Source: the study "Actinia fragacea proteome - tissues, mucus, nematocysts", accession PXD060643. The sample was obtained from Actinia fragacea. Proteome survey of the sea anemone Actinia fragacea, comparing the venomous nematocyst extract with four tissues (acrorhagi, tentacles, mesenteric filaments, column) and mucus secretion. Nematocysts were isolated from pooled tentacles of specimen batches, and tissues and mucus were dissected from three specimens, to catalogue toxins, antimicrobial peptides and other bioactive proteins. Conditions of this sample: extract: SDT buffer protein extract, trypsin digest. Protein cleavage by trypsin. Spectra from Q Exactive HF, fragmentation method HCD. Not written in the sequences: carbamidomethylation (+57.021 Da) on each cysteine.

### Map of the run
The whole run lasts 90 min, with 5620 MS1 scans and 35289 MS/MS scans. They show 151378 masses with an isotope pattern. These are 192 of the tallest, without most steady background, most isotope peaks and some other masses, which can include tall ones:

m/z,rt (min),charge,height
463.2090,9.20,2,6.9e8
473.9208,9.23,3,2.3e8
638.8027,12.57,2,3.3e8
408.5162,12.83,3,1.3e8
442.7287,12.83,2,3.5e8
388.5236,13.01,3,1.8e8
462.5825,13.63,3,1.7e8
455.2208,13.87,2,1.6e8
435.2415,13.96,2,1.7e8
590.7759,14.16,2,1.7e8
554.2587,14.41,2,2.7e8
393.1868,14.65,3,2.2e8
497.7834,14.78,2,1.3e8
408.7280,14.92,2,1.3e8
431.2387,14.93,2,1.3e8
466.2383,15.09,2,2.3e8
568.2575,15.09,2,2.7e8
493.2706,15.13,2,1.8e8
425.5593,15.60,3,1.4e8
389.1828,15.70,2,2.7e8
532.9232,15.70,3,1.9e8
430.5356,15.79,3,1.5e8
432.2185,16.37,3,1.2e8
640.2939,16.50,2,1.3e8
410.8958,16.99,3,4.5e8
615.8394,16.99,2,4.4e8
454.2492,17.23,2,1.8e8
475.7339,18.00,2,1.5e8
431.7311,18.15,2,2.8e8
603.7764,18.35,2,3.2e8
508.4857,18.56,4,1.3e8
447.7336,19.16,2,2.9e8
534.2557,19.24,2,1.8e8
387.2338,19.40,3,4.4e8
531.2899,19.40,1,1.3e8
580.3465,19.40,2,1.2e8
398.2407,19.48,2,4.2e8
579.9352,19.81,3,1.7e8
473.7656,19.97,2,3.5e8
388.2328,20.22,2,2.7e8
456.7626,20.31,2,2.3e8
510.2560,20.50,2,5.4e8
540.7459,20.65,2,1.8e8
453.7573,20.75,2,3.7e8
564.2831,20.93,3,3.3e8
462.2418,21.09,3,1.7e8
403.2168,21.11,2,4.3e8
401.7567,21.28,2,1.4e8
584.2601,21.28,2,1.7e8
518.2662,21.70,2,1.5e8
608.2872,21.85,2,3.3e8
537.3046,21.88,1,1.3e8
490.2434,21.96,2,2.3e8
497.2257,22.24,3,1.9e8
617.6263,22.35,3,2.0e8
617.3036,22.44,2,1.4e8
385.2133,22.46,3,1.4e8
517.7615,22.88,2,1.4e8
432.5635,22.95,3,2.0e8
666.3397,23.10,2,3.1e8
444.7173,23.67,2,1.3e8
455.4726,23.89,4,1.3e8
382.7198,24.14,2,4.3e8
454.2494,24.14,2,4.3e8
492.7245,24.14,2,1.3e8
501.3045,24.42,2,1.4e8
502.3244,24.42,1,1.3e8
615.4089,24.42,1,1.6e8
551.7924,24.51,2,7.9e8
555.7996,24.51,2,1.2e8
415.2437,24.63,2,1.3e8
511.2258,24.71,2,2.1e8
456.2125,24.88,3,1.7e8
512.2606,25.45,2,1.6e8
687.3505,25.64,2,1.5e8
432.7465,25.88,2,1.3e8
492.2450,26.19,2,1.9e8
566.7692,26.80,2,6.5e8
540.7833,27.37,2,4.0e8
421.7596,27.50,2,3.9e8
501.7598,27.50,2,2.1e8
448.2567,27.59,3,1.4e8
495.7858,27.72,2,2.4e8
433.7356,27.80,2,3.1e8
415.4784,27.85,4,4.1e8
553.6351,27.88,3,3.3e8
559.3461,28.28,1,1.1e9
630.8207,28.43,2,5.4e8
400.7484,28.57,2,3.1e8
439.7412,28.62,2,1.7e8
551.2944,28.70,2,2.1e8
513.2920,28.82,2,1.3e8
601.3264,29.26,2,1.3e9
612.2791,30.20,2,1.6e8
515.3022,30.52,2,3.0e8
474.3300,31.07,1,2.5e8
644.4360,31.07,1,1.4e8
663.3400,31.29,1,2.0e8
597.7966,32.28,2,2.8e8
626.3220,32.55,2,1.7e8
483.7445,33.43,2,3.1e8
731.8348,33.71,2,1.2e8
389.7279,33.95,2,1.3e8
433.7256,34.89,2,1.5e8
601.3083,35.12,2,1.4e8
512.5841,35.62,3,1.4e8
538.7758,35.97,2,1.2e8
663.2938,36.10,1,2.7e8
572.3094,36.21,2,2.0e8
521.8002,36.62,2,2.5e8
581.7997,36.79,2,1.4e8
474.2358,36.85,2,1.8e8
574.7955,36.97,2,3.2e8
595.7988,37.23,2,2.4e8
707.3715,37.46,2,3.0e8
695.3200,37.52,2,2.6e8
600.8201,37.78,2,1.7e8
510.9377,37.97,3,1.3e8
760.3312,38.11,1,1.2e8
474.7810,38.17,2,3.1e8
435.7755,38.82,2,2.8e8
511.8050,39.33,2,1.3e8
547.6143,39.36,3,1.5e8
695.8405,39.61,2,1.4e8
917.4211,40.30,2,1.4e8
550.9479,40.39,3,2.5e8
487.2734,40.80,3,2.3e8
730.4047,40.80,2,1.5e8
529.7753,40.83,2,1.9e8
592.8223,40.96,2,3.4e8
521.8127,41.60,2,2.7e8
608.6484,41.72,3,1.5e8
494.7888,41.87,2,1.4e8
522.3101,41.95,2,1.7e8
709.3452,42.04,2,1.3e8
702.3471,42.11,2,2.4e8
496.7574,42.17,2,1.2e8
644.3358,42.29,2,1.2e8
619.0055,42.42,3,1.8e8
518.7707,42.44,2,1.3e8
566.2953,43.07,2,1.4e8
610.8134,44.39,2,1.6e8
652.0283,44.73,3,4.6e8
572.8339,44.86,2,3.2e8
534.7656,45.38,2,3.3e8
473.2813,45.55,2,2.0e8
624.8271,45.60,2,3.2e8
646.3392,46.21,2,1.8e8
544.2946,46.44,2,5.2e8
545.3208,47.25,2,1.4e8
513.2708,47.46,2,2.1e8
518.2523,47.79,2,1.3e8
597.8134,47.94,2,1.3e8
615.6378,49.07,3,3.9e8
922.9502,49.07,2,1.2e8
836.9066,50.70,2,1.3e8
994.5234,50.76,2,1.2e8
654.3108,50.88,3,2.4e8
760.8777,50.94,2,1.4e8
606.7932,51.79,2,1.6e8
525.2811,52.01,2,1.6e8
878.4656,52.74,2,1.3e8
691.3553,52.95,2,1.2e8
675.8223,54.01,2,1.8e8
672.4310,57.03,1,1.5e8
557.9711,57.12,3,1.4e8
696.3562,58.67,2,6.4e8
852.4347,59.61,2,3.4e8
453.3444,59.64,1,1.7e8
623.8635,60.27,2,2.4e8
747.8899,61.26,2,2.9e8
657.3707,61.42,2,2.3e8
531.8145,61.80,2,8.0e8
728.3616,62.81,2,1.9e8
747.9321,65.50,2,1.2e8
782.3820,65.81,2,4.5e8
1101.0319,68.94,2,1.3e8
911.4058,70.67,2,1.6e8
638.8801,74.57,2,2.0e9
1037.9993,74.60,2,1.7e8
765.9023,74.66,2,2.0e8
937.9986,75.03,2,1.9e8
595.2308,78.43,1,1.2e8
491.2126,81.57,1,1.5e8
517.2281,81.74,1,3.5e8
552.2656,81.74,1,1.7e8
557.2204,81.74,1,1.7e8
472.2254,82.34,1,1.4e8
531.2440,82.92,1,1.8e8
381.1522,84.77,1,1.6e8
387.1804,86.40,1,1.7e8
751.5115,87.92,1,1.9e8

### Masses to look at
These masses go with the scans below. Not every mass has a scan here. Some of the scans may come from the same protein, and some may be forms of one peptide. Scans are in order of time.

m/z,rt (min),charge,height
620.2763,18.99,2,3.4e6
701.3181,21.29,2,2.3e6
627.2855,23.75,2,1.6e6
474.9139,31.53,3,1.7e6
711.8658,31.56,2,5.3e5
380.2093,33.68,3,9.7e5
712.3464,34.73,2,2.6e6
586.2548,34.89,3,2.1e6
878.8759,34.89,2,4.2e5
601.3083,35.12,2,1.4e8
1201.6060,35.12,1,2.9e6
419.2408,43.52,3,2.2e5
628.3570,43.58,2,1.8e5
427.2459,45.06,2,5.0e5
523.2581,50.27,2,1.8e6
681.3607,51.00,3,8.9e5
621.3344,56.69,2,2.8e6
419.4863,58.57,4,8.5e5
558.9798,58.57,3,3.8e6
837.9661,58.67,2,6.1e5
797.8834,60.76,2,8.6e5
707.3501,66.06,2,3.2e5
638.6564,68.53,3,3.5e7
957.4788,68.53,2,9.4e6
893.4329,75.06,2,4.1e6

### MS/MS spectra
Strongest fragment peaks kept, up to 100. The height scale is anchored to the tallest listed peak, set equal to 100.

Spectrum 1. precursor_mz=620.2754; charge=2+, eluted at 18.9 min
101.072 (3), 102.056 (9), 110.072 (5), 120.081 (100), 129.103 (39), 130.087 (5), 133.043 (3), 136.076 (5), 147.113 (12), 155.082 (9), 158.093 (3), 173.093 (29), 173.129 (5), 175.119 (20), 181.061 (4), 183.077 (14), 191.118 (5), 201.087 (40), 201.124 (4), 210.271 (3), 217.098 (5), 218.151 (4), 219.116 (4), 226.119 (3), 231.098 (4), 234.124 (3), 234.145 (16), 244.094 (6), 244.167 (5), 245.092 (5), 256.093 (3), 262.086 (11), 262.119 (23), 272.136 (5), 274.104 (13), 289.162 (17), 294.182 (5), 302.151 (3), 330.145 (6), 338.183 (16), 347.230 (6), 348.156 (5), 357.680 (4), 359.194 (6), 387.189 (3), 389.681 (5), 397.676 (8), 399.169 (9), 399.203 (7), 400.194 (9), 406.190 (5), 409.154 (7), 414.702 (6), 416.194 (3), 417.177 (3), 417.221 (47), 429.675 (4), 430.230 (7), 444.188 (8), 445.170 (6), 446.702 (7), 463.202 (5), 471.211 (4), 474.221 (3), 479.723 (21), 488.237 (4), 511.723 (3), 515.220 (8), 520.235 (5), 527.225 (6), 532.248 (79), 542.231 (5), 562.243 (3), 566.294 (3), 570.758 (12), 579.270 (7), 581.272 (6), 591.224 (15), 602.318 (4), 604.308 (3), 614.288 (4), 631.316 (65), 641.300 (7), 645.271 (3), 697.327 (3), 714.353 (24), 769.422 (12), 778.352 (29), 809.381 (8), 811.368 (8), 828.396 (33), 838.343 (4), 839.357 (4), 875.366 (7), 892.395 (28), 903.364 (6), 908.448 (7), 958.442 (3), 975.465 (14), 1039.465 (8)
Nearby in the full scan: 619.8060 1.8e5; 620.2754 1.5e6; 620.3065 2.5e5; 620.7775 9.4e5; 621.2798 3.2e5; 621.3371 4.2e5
Candidates, best first:
  EAFNM[Oxidation]VDQNR [0.99]
From: Myosin regulatory light polypeptide 9-like (LOC116288977, A0A6P8H882, Actinia tenebrosa)
Matched peaks: immonium Q (101.072) | a1 (102.056) | immonium F (120.081) | y1-NH3 (158.093) | a2 (173.093) | y1 (175.119) | b2-H2O (183.077) | b2 (201.087) | int(FN-CO) (234.124) | int(DQ) (244.094) | int(NM[Oxidation]) (262.086) | int(FN) (262.119) | y2-NH3 (272.136) | y2 (289.162) | b3-H2O (330.145) | b3 (348.156) | y6-CH4SO++ (357.680) | y6++ (389.681) | y3-NH3 (400.194) | int(FNM[Oxidation]) (409.154) | y7-CH4SO++ (414.702) | y3 (417.221) | b4-H2O (444.188) | b4-NH3 (445.170) | y7++ (446.702) | y8-CH4SO++ (488.237) | y8-NH3++ (511.723) | y4-NH3 (515.220) | y8++ (520.235) | y4 (532.248) | b5-H2O (591.224) | y5-NH3 (614.288) | y5 (631.316) | y6-CH4SO (714.353) | y6 (778.352) | y7-CH4SO (828.396) | y7-NH3 (875.366) | y7 (892.395) | y8-CH4SO (975.465) | y8 (1039.465)

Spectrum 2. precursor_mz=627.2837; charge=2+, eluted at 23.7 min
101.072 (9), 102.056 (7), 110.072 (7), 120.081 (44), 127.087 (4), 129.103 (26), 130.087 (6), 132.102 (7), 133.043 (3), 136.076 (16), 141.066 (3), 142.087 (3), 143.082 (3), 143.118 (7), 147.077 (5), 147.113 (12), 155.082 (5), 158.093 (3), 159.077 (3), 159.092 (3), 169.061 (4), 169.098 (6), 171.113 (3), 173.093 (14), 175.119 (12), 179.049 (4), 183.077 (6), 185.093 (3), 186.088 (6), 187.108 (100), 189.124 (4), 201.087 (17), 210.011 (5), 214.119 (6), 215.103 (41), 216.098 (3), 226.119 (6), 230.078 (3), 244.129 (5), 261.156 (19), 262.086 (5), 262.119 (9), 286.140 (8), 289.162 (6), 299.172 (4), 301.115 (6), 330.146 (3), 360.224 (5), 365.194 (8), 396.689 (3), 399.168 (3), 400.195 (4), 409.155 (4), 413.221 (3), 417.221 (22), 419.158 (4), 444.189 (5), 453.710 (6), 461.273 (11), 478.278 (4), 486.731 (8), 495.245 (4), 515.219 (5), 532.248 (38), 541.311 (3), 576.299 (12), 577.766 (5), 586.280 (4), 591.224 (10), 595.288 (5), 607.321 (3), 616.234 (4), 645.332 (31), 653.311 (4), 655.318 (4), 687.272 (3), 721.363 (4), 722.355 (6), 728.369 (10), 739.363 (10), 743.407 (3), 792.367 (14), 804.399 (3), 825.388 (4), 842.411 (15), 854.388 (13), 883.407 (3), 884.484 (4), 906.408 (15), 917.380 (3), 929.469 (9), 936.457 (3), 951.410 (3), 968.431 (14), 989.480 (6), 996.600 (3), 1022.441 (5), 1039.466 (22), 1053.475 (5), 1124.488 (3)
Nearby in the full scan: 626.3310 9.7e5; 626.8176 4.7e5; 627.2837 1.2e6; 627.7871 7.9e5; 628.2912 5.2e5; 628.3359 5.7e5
Candidates, best first: unassigned

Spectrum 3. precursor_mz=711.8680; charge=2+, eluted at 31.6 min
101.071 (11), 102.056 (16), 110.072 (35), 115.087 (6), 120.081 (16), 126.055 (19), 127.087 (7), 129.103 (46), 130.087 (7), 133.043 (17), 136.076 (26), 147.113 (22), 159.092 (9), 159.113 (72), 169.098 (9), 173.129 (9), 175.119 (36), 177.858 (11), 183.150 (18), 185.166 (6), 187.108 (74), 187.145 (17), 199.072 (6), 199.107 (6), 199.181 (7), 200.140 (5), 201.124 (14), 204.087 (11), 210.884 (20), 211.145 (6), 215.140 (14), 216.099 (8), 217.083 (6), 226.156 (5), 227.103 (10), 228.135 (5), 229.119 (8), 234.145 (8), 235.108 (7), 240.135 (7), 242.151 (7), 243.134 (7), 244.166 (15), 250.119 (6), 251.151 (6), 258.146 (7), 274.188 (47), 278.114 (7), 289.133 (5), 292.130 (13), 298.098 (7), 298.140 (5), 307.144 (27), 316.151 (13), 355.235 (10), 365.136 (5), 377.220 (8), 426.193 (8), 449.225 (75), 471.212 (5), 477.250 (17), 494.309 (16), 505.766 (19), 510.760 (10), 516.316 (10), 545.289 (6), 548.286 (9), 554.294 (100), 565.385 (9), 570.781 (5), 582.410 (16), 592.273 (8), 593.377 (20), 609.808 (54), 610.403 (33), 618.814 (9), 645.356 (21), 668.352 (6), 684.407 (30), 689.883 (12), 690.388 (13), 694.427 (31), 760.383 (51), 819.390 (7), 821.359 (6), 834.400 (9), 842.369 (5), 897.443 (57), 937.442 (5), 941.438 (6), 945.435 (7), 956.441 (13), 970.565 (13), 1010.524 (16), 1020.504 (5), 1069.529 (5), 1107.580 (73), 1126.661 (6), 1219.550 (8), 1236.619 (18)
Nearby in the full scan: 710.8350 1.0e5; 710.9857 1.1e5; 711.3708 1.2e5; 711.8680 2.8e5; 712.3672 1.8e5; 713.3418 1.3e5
Candidates, best first:
  SVEPLHDEIEVR [0.99]
From: Trichohyalin-like isoform X1 (LOC116299023, A0A6P8IDH8, Actinia tenebrosa)
Matched peaks: immonium E (102.056) | immonium H (110.072) | a2 (159.113) | b2-H2O (169.098) | y1 (175.119) | int(PL-CO) (183.150) | b2 (187.108) | int(EP-CO) (199.107) | int(VE-CO) (201.124) | int(PL) (211.145) | int(EI-CO) (215.140) | int(EP) (227.103) | int(VE) (229.119) | int(EI) (243.134) | int(LH) (251.151) | y2 (274.188) | b3-H2O (298.140) | b3 (316.151) | y7++ (449.225) | int(EPLH) (477.250) | y8++ (505.766) | b9++ (510.760) | y4 (516.316) | y9-H2O++ (545.289) | y9++ (554.294) | int(PLHDE) (592.273) | y10-H2O++ (609.808) | y10++ (618.814) | y5 (645.356) | y11++ (668.352) | y6 (760.383) | y7 (897.443) | y8 (1010.524) | b9 (1020.504) | y9 (1107.580) | y10 (1236.619)

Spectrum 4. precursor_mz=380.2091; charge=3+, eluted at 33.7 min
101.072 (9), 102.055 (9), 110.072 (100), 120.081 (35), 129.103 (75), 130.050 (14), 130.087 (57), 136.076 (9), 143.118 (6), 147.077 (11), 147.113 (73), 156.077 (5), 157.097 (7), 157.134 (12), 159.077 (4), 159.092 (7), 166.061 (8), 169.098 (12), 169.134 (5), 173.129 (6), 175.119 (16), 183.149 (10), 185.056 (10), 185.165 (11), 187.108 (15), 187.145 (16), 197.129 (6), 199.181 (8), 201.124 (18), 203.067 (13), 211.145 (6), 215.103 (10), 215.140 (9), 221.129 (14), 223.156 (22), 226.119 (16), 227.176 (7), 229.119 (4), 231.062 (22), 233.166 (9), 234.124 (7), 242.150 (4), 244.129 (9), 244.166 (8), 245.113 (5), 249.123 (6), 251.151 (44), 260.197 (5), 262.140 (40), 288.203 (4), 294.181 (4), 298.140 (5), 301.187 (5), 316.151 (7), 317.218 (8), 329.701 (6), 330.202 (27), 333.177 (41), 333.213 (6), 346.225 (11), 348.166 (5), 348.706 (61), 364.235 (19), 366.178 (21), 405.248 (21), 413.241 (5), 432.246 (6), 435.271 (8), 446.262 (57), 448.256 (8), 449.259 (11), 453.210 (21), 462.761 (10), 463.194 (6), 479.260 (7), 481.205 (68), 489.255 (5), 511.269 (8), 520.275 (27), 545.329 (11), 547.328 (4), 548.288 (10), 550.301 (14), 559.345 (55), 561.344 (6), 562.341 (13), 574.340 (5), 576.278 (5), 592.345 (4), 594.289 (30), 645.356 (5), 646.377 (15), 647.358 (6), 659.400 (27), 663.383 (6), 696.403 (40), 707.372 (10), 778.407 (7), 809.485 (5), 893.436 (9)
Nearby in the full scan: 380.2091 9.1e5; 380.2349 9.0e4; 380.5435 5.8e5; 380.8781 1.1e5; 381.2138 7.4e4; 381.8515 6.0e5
Candidates, best first:
  VDDLHILADK [0.99]
From: CCR4-NOT transcription complex subunit 3 (LOC116302054, A0A6P8IJM8, Actinia tenebrosa)
Matched peaks: immonium H (110.072) | y1-H2O (129.103) | y1-NH3 (130.087) | y1 (147.113) | a2 (187.108) | b2 (215.103) | y2-H2O (244.129) | y2-NH3 (245.113) | y2 (262.140) | y3-NH3 (316.151) | y3 (333.177) | y6++ (348.706) | int(LHI) (364.235) | int(DLH) (366.178) | y7++ (405.248) | int(ILAD) (413.241) | int(HILA) (435.271) | y4 (446.262) | y8++ (462.761) | int(DLHI) (479.260) | int(DDLH) (481.205) | y9-H2O++ (511.269) | y9++ (520.275) | y5 (559.345) | y6 (696.403) | y7 (809.485)

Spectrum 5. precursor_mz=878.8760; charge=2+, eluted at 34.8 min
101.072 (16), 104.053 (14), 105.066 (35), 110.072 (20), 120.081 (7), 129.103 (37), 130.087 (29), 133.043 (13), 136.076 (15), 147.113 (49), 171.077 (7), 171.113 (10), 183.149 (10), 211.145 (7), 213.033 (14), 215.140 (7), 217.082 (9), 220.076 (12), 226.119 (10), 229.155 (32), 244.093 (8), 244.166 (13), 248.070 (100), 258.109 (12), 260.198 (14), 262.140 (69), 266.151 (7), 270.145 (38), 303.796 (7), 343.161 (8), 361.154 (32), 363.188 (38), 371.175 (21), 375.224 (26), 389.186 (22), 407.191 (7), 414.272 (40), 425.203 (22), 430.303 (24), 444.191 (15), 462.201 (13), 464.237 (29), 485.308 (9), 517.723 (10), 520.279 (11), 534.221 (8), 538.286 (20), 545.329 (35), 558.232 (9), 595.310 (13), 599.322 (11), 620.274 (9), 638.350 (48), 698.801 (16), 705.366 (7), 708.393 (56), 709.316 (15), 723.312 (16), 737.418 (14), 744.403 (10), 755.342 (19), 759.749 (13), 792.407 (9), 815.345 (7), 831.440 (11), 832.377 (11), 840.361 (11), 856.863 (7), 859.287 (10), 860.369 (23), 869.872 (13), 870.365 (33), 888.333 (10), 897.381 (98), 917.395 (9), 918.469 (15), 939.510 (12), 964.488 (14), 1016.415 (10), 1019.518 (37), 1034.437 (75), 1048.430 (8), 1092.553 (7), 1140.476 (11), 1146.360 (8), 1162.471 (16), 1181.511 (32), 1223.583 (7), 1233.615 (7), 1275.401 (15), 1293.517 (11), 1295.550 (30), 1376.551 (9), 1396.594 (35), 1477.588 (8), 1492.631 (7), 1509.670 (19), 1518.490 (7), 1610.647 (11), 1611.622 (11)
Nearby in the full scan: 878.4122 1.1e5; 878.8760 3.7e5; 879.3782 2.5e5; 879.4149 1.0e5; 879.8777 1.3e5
Candidates, best first:
  SCLTNFHGMNMTTDK [0.99]
From: Small ribosomal subunit protein eS1 (LOC116287354, A0A6P8H362, Actinia tenebrosa)
Matched peaks: immonium M (104.053) | immonium H (110.072) | immonium F (120.081) | y1-H2O (129.103) | y1-NH3 (130.087) | immonium C(cam) (133.043) | y1 (147.113) | int(LT) (215.140) | int(TD) (217.082) | a2 (220.076) | b2 (248.070) | y2 (262.140) | b3 (361.154) | y3 (363.188) | b4-H2O (444.191) | b4 (462.201) | y4 (464.237) | y9++ (517.723) | b5-H2O (558.232) | y12++ (698.801) | y6 (709.316) | b6 (723.312) | y13++ (755.342) | a7 (832.377) | y7 (840.361) | b7 (860.369) | p-H2O++ (869.872) | p-NH3++ (870.365) | y8 (897.381) | b8 (917.395) | y9-H2O (1016.415) | y9 (1034.437) | b9 (1048.430) | b10 (1162.471) | y10 (1181.511) | b11 (1293.517) | y11 (1295.550) | b12-H2O (1376.551) | y12 (1396.594) | b13-H2O (1477.588) | y13 (1509.670) | b14 (1610.647)

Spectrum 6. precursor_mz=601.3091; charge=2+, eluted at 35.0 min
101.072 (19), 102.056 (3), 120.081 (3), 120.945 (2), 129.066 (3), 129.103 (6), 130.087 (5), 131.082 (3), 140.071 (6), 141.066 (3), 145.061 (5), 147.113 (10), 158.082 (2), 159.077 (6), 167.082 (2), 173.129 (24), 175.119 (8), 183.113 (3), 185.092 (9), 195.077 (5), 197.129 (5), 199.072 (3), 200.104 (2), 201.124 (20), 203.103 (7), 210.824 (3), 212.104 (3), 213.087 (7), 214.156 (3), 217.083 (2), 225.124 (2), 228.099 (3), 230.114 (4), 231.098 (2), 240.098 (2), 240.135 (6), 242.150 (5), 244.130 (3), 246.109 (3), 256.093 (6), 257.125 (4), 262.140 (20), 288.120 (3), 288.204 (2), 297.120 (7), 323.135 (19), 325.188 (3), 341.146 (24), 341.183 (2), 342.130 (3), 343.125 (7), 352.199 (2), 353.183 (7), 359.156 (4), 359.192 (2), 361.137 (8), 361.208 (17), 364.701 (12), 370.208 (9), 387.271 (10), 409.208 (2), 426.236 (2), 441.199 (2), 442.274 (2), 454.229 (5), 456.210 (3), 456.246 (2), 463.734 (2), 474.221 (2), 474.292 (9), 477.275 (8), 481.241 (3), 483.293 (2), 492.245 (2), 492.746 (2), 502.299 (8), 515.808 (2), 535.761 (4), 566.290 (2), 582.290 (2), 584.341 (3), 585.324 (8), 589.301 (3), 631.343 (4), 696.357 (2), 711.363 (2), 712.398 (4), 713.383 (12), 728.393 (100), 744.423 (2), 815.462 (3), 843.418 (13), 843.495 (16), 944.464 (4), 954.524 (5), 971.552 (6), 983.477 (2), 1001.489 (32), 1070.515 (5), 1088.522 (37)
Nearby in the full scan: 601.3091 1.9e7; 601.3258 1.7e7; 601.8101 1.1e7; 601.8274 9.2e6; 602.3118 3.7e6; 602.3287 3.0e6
Candidates, best first:
  ISGTDPEDVIR [0.99]
From: Myosin regulatory light polypeptide 9-like (LOC116288977, A0A6P8H882, Actinia tenebrosa)
Matched peaks: immonium E (102.056) | int(GT-CO) (131.082) | int(GT-H2O) (141.066) | int(SG) (145.061) | int(GT) (159.077) | a2 (173.129) | y1 (175.119) | b2-H2O (183.113) | int(DP-CO) (185.092) | int(TD-H2O) (199.072) | b2 (201.124) | int(DP) (213.087) | int(TD) (217.083) | int(SGT-H2O) (228.099) | b3-H2O (240.135) | int(SGT) (246.109) | y2 (288.204) | b4-H2O (341.183) | int(DPE) (342.130) | b4 (359.192) | int(SGTD) (361.137) | y6++ (364.701) | y3 (387.271) | int(PEDV) (441.199) | b5-H2O (456.210) | y8-H2O++ (463.734) | b5 (474.221) | y9-H2O++ (492.245) | y9-H2O++ isotope (492.746) | y4 (502.299) | y10-H2O++ (535.761) | y5 (631.343) | y6-NH3 (711.363) | y6 (728.393) | y7 (843.418) | y8 (944.464) | y9-H2O (983.477) | y9 (1001.489) | y10-H2O (1070.515) | y10 (1088.522)

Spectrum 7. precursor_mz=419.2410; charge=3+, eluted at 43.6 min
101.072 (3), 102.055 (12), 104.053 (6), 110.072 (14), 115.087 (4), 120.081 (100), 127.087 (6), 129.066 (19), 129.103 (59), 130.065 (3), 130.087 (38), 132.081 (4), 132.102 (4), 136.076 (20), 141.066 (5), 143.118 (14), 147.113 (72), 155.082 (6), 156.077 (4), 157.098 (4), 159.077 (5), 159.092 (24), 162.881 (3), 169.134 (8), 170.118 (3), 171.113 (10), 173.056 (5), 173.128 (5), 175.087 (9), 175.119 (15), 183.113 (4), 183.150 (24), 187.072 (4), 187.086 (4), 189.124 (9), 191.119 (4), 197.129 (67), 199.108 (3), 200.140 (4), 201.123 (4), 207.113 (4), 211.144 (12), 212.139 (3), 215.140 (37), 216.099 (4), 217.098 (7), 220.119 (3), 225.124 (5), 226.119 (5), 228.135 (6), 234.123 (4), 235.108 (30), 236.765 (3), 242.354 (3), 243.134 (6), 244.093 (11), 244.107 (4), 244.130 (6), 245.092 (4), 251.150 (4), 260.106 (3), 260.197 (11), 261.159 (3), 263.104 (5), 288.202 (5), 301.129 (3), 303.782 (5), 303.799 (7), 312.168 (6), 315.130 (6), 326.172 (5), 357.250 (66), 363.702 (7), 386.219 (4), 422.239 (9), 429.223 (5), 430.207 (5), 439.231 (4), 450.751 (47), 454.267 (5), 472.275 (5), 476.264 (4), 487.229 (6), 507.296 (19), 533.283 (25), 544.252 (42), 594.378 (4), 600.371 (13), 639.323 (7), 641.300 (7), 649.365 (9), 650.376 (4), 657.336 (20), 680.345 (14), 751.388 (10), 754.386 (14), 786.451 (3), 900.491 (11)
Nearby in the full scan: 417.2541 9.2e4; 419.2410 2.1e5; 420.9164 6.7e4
Candidates, best first:
  EILGGWKDPIK [0.99]
From: Trichohyalin-like isoform X1 (LOC116299023, A0A6P8IDH8, Actinia tenebrosa)
Matched peaks: a1 (102.055) | y1-H2O (129.103) | y1-NH3 (130.087) | y1 (147.113) | immonium W (159.092) | a2 (215.140) | b2-H2O (225.124) | int(LGG) (228.135) | b2 (243.134) | y2 (260.197) | int(GGW) (301.129) | int(DPI) (326.172) | y3 (357.250) | y7++ (422.239) | int(GGWK) (429.223) | int(WKD) (430.207) | y8++ (450.751) | y4-H2O (454.267) | y4 (472.275) | int(GWKD) (487.229) | y9++ (507.296) | y5 (600.371) | y6 (786.451) | y8 (900.491)

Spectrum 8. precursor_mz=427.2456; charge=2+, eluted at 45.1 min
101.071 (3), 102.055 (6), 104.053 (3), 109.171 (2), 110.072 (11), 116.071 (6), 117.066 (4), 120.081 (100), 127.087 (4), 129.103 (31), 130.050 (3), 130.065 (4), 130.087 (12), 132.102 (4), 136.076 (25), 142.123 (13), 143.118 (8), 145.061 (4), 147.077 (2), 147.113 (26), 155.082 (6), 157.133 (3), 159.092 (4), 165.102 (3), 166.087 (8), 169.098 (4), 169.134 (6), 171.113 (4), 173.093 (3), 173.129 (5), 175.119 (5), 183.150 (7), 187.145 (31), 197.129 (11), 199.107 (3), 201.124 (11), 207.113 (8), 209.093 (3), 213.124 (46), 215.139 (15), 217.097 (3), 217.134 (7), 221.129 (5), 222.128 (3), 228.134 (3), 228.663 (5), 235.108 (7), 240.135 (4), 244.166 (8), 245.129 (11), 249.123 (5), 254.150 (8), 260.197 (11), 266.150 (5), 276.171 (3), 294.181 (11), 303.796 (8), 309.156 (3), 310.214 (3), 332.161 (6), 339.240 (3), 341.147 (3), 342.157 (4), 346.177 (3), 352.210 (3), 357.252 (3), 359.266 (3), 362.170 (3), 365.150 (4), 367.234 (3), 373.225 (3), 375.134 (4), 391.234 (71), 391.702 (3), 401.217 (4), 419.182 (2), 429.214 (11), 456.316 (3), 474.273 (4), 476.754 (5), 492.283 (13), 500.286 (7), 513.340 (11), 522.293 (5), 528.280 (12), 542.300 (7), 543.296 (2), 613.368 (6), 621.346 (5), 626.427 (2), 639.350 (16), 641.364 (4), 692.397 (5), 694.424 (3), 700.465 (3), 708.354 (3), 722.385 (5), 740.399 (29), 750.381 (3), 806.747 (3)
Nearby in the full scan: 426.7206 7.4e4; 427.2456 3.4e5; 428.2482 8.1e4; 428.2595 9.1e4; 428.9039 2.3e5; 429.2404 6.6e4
Candidates, best first:
  ITFTPFK [0.99]
From: Trichohyalin-like isoform X1 (LOC116299023, A0A6P8IDH8, Actinia tenebrosa)
Matched peaks: immonium F (120.081) | y1-H2O (129.103) | y1-NH3 (130.087) | y1 (147.113) | int(TP-CO) (171.113) | a2 (187.145) | b2-H2O (197.129) | int(TP) (199.107) | b2 (215.139) | int(PF-CO) (217.134) | int(TF-CO) (221.129) | int(PF) (245.129) | int(TF) (249.123) | y2-H2O (276.171) | y2 (294.181) | int(FTP) (346.177) | y3-H2O (373.225) | y3 (391.234) | y4-H2O (474.273) | y4 (492.283) | b5-H2O (542.300) | y5-H2O (621.346) | y5 (639.350) | y6-H2O (722.385) | y6 (740.399)

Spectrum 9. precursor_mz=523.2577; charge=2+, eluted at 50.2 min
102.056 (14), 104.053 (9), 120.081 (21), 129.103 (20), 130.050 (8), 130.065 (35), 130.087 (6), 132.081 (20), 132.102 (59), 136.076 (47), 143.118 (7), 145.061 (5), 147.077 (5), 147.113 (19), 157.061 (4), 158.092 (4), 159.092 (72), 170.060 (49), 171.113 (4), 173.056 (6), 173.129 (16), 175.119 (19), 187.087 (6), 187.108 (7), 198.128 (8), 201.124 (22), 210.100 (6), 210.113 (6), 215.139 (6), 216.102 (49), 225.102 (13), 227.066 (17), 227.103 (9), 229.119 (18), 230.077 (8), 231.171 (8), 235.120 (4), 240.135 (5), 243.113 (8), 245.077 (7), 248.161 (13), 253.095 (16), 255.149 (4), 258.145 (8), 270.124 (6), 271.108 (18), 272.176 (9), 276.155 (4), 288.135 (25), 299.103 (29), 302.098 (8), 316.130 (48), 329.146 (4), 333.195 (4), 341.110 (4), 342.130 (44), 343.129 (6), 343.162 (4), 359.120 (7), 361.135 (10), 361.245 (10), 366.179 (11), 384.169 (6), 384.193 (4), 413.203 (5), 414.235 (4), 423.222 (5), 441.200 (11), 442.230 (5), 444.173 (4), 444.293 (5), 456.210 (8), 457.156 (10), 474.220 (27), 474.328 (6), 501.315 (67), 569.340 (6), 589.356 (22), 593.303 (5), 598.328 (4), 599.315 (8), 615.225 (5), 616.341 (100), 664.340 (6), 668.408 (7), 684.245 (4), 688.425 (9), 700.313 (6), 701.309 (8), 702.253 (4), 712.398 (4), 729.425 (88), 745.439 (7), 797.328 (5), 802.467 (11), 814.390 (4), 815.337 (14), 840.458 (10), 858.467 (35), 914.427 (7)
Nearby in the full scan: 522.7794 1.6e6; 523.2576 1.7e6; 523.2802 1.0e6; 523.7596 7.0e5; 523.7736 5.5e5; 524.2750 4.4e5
Compared with scan 6, this peptide measures about 156.10 Da lighter. The peaks in common include scan 6's b2 and b5. Shifted by that mass: that scan's y2 to 132.102 (y1 here), y3 to 231.171 (y2 here).
Candidates, best first:
  ISGTDPEDVI [0.80]
From: Myosin regulatory light polypeptide 9-like (LOC116288977, A0A6P8H882, Actinia tenebrosa), if the peptide is right
Matched peaks: immonium E (102.056) | y1 (132.102) | a2 (173.129) | b2 (201.124) | y2 (231.171) | b3-H2O (240.135) | b3 (258.145) | b5-H2O (456.210) | b5 (474.220) | b7 (700.313) | b8-H2O (797.328) | b8 (815.337)

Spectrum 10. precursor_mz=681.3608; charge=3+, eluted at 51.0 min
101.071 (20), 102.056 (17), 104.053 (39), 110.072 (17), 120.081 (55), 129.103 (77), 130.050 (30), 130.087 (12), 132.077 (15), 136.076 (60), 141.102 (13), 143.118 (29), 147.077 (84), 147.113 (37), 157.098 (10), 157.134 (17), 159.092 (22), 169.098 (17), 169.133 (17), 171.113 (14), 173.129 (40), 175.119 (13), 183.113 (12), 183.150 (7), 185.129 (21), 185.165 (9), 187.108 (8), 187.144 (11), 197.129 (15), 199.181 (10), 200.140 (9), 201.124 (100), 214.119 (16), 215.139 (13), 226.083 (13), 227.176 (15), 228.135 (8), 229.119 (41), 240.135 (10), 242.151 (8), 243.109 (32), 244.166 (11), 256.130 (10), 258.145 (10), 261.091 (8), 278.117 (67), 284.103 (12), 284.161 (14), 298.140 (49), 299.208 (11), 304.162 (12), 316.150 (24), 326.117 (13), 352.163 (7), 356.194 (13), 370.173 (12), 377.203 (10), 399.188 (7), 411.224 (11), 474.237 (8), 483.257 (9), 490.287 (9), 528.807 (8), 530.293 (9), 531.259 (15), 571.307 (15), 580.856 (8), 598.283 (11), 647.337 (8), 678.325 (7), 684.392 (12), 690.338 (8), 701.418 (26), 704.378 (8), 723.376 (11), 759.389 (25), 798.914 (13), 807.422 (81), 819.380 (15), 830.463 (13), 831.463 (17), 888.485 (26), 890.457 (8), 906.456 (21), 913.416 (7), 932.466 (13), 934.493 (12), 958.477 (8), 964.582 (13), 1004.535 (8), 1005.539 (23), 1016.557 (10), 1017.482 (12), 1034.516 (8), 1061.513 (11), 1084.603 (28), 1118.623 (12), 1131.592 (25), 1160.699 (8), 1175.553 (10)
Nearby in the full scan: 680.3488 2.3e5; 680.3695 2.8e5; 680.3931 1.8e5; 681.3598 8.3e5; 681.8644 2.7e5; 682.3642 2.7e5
Candidates, best first:
  DISIPASNIDSVEPSKLEK [0.99]
From: Transcription elongation factor SPT5 (LOC116293824, A0A6P8HWX2, Actinia tenebrosa)
Matched peaks: immonium E (102.056) | y1-H2O (129.103) | y1-NH3 (130.087) | y1 (147.113) | a2 (201.124) | b2 (229.119) | int(PAS) (256.130) | y2-H2O (258.145) | b3-H2O (298.140) | b3 (316.150) | int(PASN) (370.173) | b4-H2O (411.224) | int(PASNI) (483.257) | int(PASNID) (598.283) | y6-NH3 (684.392) | y6 (701.418) | y13++ (723.376) | y15-NH3++ (798.914) | y15++ (807.422) | y7 (830.463) | y9 (1016.557) | y10 (1131.592)

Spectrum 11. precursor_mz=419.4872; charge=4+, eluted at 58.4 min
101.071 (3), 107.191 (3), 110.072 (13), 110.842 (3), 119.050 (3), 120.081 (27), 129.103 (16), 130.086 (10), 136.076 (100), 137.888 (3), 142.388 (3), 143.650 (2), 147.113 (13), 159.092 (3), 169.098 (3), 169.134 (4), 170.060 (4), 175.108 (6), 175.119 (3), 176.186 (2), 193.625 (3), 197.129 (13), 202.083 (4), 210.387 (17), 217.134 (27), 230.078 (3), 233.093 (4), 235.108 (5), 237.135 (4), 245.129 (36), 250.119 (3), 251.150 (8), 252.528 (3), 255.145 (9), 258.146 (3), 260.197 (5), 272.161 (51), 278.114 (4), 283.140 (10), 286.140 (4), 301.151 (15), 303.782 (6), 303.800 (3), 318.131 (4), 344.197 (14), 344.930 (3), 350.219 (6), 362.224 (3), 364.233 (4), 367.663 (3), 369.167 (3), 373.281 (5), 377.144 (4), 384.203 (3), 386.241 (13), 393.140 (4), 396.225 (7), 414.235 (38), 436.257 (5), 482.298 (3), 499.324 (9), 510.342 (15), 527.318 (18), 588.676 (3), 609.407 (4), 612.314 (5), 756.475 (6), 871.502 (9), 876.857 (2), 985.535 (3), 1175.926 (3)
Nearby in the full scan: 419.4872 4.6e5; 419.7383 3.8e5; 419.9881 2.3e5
Candidates, best first:
  KGDILYNDFVHLIK [0.99]
From: Myosin regulatory light polypeptide 9-like (LOC116288977, A0A6P8H882, Actinia tenebrosa)
Matched peaks: immonium H (110.072) | immonium F (120.081) | y1-H2O (129.103) | y1-NH3 (130.086) | immonium Y (136.076) | y1 (147.113) | b2-NH3 (169.098) | int(ND-CO) (202.083) | int(ND) (230.078) | int(VH) (237.135) | int(YN-CO) (250.119) | int(HL) (251.150) | y2 (260.197) | int(YN) (278.114) | b3-H2O (283.140) | int(GDI) (286.140) | b3 (301.151) | int(VHL) (350.219) | int(HLI) (364.233) | y3 (373.281) | int(NDF) (377.144) | int(FVH) (384.203) | a4 (386.241) | int(YND) (393.140) | b4-H2O (396.225) | b4 (414.235) | y7++ (436.257) | a5 (499.324) | y4 (510.342) | b5 (527.318) | y5 (609.407) | y6 (756.475) | y7 (871.502) | y8 (985.535)

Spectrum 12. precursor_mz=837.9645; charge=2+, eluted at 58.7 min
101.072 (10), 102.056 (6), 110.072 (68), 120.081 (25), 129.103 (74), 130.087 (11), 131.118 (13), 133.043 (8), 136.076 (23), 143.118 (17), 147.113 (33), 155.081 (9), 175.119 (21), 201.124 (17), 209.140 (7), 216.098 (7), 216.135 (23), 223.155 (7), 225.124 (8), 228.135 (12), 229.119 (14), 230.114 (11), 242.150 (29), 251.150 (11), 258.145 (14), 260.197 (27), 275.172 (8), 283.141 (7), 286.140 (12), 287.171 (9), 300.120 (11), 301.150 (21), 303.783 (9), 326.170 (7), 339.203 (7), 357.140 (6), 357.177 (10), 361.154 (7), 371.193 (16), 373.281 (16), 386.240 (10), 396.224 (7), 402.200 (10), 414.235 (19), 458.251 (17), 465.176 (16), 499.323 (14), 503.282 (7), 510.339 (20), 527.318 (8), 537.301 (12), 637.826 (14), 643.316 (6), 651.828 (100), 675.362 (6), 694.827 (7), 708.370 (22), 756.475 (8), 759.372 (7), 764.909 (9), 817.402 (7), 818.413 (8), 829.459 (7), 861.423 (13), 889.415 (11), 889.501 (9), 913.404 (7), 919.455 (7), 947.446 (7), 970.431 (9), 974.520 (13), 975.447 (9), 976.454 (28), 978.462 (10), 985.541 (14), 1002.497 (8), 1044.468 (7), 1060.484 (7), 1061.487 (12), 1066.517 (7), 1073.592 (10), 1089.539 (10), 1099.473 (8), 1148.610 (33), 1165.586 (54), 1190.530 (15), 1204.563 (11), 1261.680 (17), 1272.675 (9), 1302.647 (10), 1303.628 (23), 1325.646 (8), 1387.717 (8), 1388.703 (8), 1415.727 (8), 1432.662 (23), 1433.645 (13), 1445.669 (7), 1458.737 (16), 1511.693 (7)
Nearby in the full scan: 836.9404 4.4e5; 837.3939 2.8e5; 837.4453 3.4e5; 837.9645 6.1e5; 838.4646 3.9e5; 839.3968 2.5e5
The same neutral mass as scan 11, at another charge and at about the same time. Shared peaks include scan 11's b4, b5, y1, y2, y3, y4, y6 and y8.
Candidates, best first:
  KGDILYNDFVHLIK [0.99]
From: Myosin regulatory light polypeptide 9-like (LOC116288977, A0A6P8H882, Actinia tenebrosa)
Matched peaks: immonium H (110.072) | immonium F (120.081) | y1-H2O (129.103) | y1-NH3 (130.087) | immonium Y (136.076) | y1 (147.113) | y2 (260.197) | b3-H2O (283.141) | int(GDI) (286.140) | b3 (301.150) | y3 (373.281) | a4 (386.240) | b4-H2O (396.224) | b4 (414.235) | a5 (499.323) | y4 (510.339) | b5 (527.318) | b11-NH3++ (643.316) | b11++ (651.828) | b12++ (708.370) | y6 (756.475) | b13++ (764.909) | p-NH3++ (829.459) | b8 (919.455) | y8 (985.541) | b9 (1066.517) | y9 (1148.610) | b10 (1165.586) | y10 (1261.680) | b11 (1302.647) | b12 (1415.727)

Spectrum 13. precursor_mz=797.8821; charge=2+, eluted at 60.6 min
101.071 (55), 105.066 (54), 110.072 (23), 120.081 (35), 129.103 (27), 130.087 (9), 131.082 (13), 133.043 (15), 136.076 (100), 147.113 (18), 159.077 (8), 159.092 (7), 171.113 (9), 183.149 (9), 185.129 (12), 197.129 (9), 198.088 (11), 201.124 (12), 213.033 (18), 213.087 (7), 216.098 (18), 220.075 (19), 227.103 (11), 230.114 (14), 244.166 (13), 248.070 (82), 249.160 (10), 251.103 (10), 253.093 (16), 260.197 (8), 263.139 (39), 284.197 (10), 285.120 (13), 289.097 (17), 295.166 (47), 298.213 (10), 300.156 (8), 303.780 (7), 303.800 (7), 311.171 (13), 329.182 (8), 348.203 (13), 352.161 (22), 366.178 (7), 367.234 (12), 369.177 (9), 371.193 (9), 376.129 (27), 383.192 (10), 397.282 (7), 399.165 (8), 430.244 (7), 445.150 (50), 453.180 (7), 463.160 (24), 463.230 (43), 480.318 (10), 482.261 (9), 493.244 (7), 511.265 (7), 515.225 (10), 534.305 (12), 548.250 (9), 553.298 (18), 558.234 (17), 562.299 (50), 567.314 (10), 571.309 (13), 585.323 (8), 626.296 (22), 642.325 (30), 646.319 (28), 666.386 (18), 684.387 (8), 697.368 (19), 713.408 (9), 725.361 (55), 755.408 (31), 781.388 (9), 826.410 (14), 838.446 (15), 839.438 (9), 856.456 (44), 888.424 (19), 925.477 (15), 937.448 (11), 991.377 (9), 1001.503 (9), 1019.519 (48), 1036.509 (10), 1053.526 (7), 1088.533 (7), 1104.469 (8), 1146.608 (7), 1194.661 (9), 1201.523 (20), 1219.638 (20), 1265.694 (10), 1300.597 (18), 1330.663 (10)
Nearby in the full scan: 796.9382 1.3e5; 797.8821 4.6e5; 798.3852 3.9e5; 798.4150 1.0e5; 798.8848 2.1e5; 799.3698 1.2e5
Candidates, best first:
  SCQSIYPLHDVYI [0.99]
From: Small ribosomal subunit protein eS1 (LOC116287354, A0A6P8H362, Actinia tenebrosa)
Matched peaks: immonium Q (101.071) | immonium H (110.072) | immonium C(cam) (133.043) | immonium Y (136.076) | a2 (220.075) | b2 (248.070) | y2 (295.166) | int(QSI-H2O) (311.171) | int(QSI) (329.182) | int(PLH) (348.203) | int(HDV) (352.161) | int(LHD) (366.178) | b3 (376.129) | b4-H2O (445.150) | b4 (463.160) | int(PLHD) (463.230) | int(YPLH) (511.265) | int(HDVY) (515.225) | b5-H2O (558.234) | int(PLHDV) (562.299) | y5 (646.319) | int(PLHDVY) (725.361) | y7-H2O (838.446) | y7 (856.456) | y8-H2O (1001.503) | y8 (1019.519) | b10 (1201.523) | y10 (1219.638) | b11 (1300.597) | y11-NH3 (1330.663)

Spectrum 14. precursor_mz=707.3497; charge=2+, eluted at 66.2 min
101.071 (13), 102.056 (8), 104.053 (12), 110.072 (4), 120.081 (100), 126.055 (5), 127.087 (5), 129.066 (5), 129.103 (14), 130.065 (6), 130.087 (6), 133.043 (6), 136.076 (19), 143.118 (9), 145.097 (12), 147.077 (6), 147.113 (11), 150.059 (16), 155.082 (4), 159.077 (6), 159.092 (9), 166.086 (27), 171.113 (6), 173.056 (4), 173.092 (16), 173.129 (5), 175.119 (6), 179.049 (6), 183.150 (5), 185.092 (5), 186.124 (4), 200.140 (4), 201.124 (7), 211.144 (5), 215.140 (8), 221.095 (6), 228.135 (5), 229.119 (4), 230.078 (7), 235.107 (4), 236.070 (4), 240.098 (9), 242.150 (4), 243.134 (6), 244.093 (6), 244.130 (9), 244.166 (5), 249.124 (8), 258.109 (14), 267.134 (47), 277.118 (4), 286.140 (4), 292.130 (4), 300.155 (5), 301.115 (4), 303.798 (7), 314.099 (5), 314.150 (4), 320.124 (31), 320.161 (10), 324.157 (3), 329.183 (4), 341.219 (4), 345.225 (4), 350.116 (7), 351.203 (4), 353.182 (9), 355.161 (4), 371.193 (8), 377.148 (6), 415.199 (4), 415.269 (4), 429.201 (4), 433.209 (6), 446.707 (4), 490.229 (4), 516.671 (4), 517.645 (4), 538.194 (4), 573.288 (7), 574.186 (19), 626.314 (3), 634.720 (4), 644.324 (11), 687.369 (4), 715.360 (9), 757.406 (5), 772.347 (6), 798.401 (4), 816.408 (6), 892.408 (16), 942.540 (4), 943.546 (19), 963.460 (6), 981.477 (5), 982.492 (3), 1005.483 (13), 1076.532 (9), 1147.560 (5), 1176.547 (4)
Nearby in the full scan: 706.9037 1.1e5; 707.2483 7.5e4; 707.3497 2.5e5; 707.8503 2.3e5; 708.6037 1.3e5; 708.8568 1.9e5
Candidates, best first:
  DGFISKEDLAATF [0.99]
From: Myosin regulatory light polypeptide 9-like (LOC116288977, A0A6P8H882, Actinia tenebrosa)
Matched peaks: immonium E (102.056) | immonium F (120.081) | y1 (166.086) | b2 (173.056) | int(AAT) (244.130) | y2-H2O (249.124) | y2 (267.134) | a3 (292.130) | int(DLA) (300.155) | b3 (320.124) | y3-H2O (320.161) | int(DLAA) (371.193) | b4-H2O (415.199) | int(EDLA) (429.201) | b4 (433.209) | b8++ (446.707) | b8 (892.408) | b9 (1005.483) | b10 (1076.532) | b11 (1147.560)

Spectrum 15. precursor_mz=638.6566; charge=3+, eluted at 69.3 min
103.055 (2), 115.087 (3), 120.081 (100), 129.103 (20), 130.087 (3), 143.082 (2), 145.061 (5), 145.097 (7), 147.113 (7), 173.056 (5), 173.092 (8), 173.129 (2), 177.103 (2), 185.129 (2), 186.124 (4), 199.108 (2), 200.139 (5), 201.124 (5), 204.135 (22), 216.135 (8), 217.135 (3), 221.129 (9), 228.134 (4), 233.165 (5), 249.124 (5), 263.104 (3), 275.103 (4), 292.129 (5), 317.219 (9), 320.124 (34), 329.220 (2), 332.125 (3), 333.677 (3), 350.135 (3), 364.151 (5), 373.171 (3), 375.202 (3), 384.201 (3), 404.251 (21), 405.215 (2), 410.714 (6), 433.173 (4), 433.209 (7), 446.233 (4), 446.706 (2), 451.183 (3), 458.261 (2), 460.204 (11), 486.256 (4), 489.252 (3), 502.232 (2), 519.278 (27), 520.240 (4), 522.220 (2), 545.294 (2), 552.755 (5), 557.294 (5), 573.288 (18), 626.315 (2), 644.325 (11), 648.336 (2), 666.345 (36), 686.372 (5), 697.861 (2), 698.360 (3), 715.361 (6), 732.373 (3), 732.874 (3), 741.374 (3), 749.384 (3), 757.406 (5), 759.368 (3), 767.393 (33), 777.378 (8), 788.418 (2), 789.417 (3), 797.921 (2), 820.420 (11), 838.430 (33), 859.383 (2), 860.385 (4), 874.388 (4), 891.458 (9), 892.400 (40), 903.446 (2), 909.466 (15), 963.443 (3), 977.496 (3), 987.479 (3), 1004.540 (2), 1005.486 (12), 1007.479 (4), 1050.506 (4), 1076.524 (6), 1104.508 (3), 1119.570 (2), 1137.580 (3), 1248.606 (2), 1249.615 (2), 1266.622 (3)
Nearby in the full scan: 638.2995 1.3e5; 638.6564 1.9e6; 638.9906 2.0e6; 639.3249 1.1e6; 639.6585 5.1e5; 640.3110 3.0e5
Against scan 14, this peptide measures about 500.26 Da heavier. The peaks in common include that scan's b2, b3, b4, b8, b8++, b9 and b10. Shifted by that mass: that scan's y1 to 666.345 (y6 here), y2 to 767.393 (y7 here).
Candidates, best first:
  DGFISKEDLAATFDSLGK [0.99]
From: Myosin regulatory light polypeptide 9-like (LOC116288977, A0A6P8H882, Actinia tenebrosa)
Matched peaks: int(AA-CO) (115.087) | immonium F (120.081) | y1-H2O (129.103) | y1-NH3 (130.087) | int(AA) (143.082) | a2 (145.061) | int(AT-CO) (145.097) | y1 (147.113) | b2 (173.056) | int(AT) (173.092) | int(IS-CO) (173.129) | int(LA) (185.129) | y2-H2O (186.124) | int(IS) (201.124) | y2 (204.135) | int(SK) (216.135) | int(TF-CO) (221.129) | int(TF) (249.124) | int(FD) (263.104) | a3 (292.129) | y3 (317.219) | b3 (320.124) | int(ISK) (329.220) | int(FDS-H2O) (332.125) | y6++ (333.677) | int(FDS) (350.135) | int(TFD) (364.151) | int(KED) (373.171) | y7++ (384.201) | y4 (404.251) | a4 (405.215) | y8-H2O++ (410.714) | b4 (433.209) | y9-H2O++ (446.233) | b8++ (446.706) | int(TFDS) (451.183) | int(ISKE) (458.261) | int(SKED) (460.204) | int(KEDL) (486.256) | b5-H2O (502.232) | y5 (519.278) | b5 (520.240) | b6 (648.336) | y6 (666.345) | y13++ (697.861) | y13++ isotope (698.360) | y14-H2O++ (732.373) | y14-H2O++ isotope (732.874) | y14++ (741.374) | y7-H2O (749.384) | b7-H2O (759.368) | y7 (767.393) | b7 (777.378) | y15++ (797.921) | y8-H2O (820.420) | y8 (838.430) | b8-H2O (874.388) | y9-H2O (891.458) | b8 (892.400) | y9 (909.466) | a9 (977.496) | b9-H2O (987.479) | y10-H2O (1004.540) | b9 (1005.486) | b10 (1076.524) | y11-H2O (1119.570) | y11 (1137.580) | b12 (1248.606) | b12 isotope (1249.615) | y12 (1266.622)

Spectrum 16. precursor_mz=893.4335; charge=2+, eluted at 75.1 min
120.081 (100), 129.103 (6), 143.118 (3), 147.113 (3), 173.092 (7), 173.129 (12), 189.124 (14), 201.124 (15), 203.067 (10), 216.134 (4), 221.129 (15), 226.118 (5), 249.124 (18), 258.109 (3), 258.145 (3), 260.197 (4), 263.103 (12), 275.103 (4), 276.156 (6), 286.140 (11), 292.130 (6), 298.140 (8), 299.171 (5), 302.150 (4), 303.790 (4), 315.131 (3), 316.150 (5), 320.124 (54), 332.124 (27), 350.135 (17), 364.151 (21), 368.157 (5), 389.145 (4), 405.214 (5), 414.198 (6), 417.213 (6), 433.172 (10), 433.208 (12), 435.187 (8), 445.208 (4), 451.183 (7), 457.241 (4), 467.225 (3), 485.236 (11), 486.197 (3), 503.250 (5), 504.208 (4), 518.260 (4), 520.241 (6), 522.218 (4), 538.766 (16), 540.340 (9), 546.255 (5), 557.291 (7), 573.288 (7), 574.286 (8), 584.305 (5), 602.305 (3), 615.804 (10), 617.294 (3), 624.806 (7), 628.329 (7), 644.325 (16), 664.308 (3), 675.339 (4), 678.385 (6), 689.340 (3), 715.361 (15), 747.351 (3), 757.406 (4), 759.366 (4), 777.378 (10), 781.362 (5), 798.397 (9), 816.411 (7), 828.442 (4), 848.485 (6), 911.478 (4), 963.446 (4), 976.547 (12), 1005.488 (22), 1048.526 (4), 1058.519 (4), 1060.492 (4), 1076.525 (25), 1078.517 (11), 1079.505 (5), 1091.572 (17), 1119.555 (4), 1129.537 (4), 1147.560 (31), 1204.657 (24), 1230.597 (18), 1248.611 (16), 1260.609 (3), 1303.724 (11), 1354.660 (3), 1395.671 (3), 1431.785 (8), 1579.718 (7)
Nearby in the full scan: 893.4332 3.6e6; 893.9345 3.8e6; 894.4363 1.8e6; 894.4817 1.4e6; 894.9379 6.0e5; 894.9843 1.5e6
Compared with scan 15, the neutral mass is about 128.10 Da lighter. The peaks in common include that scan's b3, b4, b5, b7, b9, b10 and b12. Moved by the same mass: that scan's y3 to 189.124 (y2 here), y4 to 276.156 (y3 here).
Candidates, best first:
  DGFISKEDLAATFDSLG [0.99]
From: Myosin regulatory light polypeptide 9-like (LOC116288977, A0A6P8H882, Actinia tenebrosa)
Matched peaks: immonium F (120.081) | int(AT) (173.092) | int(IS-CO) (173.129) | y2 (189.124) | int(IS) (201.124) | int(DS) (203.067) | int(SK) (216.134) | int(TF-CO) (221.129) | int(TF) (249.124) | y3-H2O (258.145) | int(FD) (263.103) | y3 (276.156) | a3 (292.130) | int(DSL-H2O) (298.140) | int(DSL) (316.150) | b3 (320.124) | int(FDS-H2O) (332.124) | int(FDS) (350.135) | int(TFD) (364.151) | a4 (405.214) | b4 (433.208) | int(ATFD) (435.187) | int(TFDS) (451.183) | b9++ (503.250) | b5 (520.241) | b10++ (538.766) | b11++ (574.286) | b12-H2O++ (615.804) | b12++ (624.806) | b13-H2O++ (689.340) | b7-H2O (759.366) | b7 (777.378) | y15-H2O++ (798.397) | b9 (1005.488) | a10 (1048.526) | b10-H2O (1058.519) | b10 (1076.525) | b11 (1147.560) | b12-H2O (1230.597) | b12 (1248.611) | b13 (1395.671) | b15-H2O (1579.718)

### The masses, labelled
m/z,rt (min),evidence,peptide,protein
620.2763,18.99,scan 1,EAFNM[Oxidation]VDQNR,Myosin regulatory light polypeptide 9-like (A0A6P8H882)
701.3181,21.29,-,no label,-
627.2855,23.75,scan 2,no label,-
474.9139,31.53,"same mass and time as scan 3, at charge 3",SVEPLHDEIEVR,Trichohyalin-like isoform X1 (A0A6P8IDH8)
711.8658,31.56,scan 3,SVEPLHDEIEVR,Trichohyalin-like isoform X1 (A0A6P8IDH8)
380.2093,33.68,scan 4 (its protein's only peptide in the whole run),VDDLHILADK,CCR4-NOT transcription complex subunit 3 (A0A6P8IJM8) (rests on one peptide)
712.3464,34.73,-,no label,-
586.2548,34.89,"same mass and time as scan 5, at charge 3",SCLTNFHGMNMTTDK,Small ribosomal subunit protein eS1 (A0A6P8H362)
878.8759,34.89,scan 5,SCLTNFHGMNMTTDK,Small ribosomal subunit protein eS1 (A0A6P8H362)
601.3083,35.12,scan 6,ISGTDPEDVIR,Myosin regulatory light polypeptide 9-like (A0A6P8H882)
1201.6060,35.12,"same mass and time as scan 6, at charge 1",ISGTDPEDVIR,Myosin regulatory light polypeptide 9-like (A0A6P8H882)
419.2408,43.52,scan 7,EILGGWKDPIK,Trichohyalin-like isoform X1 (A0A6P8IDH8)
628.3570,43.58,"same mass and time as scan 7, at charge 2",EILGGWKDPIK,Trichohyalin-like isoform X1 (A0A6P8IDH8)
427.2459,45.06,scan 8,ITFTPFK,Trichohyalin-like isoform X1 (A0A6P8IDH8)
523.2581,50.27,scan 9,ISGTDPEDVI (uncertain),"Myosin regulatory light polypeptide 9-like (A0A6P8H882), if the peptide is right"
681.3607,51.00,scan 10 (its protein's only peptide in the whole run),DISIPASNIDSVEPSKLEK,Transcription elongation factor SPT5 (A0A6P8HWX2) (rests on one peptide)
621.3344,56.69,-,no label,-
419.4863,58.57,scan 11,KGDILYNDFVHLIK,Myosin regulatory light polypeptide 9-like (A0A6P8H882)
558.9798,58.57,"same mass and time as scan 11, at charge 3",KGDILYNDFVHLIK,Myosin regulatory light polypeptide 9-like (A0A6P8H882)
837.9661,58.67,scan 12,KGDILYNDFVHLIK,Myosin regulatory light polypeptide 9-like (A0A6P8H882)
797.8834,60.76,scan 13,SCQSIYPLHDVYI,Small ribosomal subunit protein eS1 (A0A6P8H362)
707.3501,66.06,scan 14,DGFISKEDLAATF,Myosin regulatory light polypeptide 9-like (A0A6P8H882)
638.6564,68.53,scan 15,DGFISKEDLAATFDSLGK,Myosin regulatory light polypeptide 9-like (A0A6P8H882)
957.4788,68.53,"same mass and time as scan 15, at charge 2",DGFISKEDLAATFDSLGK,Myosin regulatory light polypeptide 9-like (A0A6P8H882)
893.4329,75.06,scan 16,DGFISKEDLAATFDSLG,Myosin regulatory light polypeptide 9-like (A0A6P8H882)

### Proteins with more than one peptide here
- Scans 1, 6, 11, 12, 14, 15 and 16: 6 peptides of Myosin regulatory light polypeptide 9-like (LOC116288977, A0A6P8H882, Actinia tenebrosa). These scans cover residues 38-65, 96-106 and 153-166 of its 172 residues. Scan 9 may belong here too.
- Scans 3, 7 and 8: 3 peptides of Trichohyalin-like isoform X1 (LOC116299023, A0A6P8IDH8, Actinia tenebrosa). These scans cover residues 15-21, 256-266 and 952-963 of its 2208 residues.
- Scans 5 and 13: 2 peptides of Small ribosomal subunit protein eS1 (LOC116287354, A0A6P8H362, Actinia tenebrosa). These scans cover residues 94-108 and 199-211 of its 261 residues.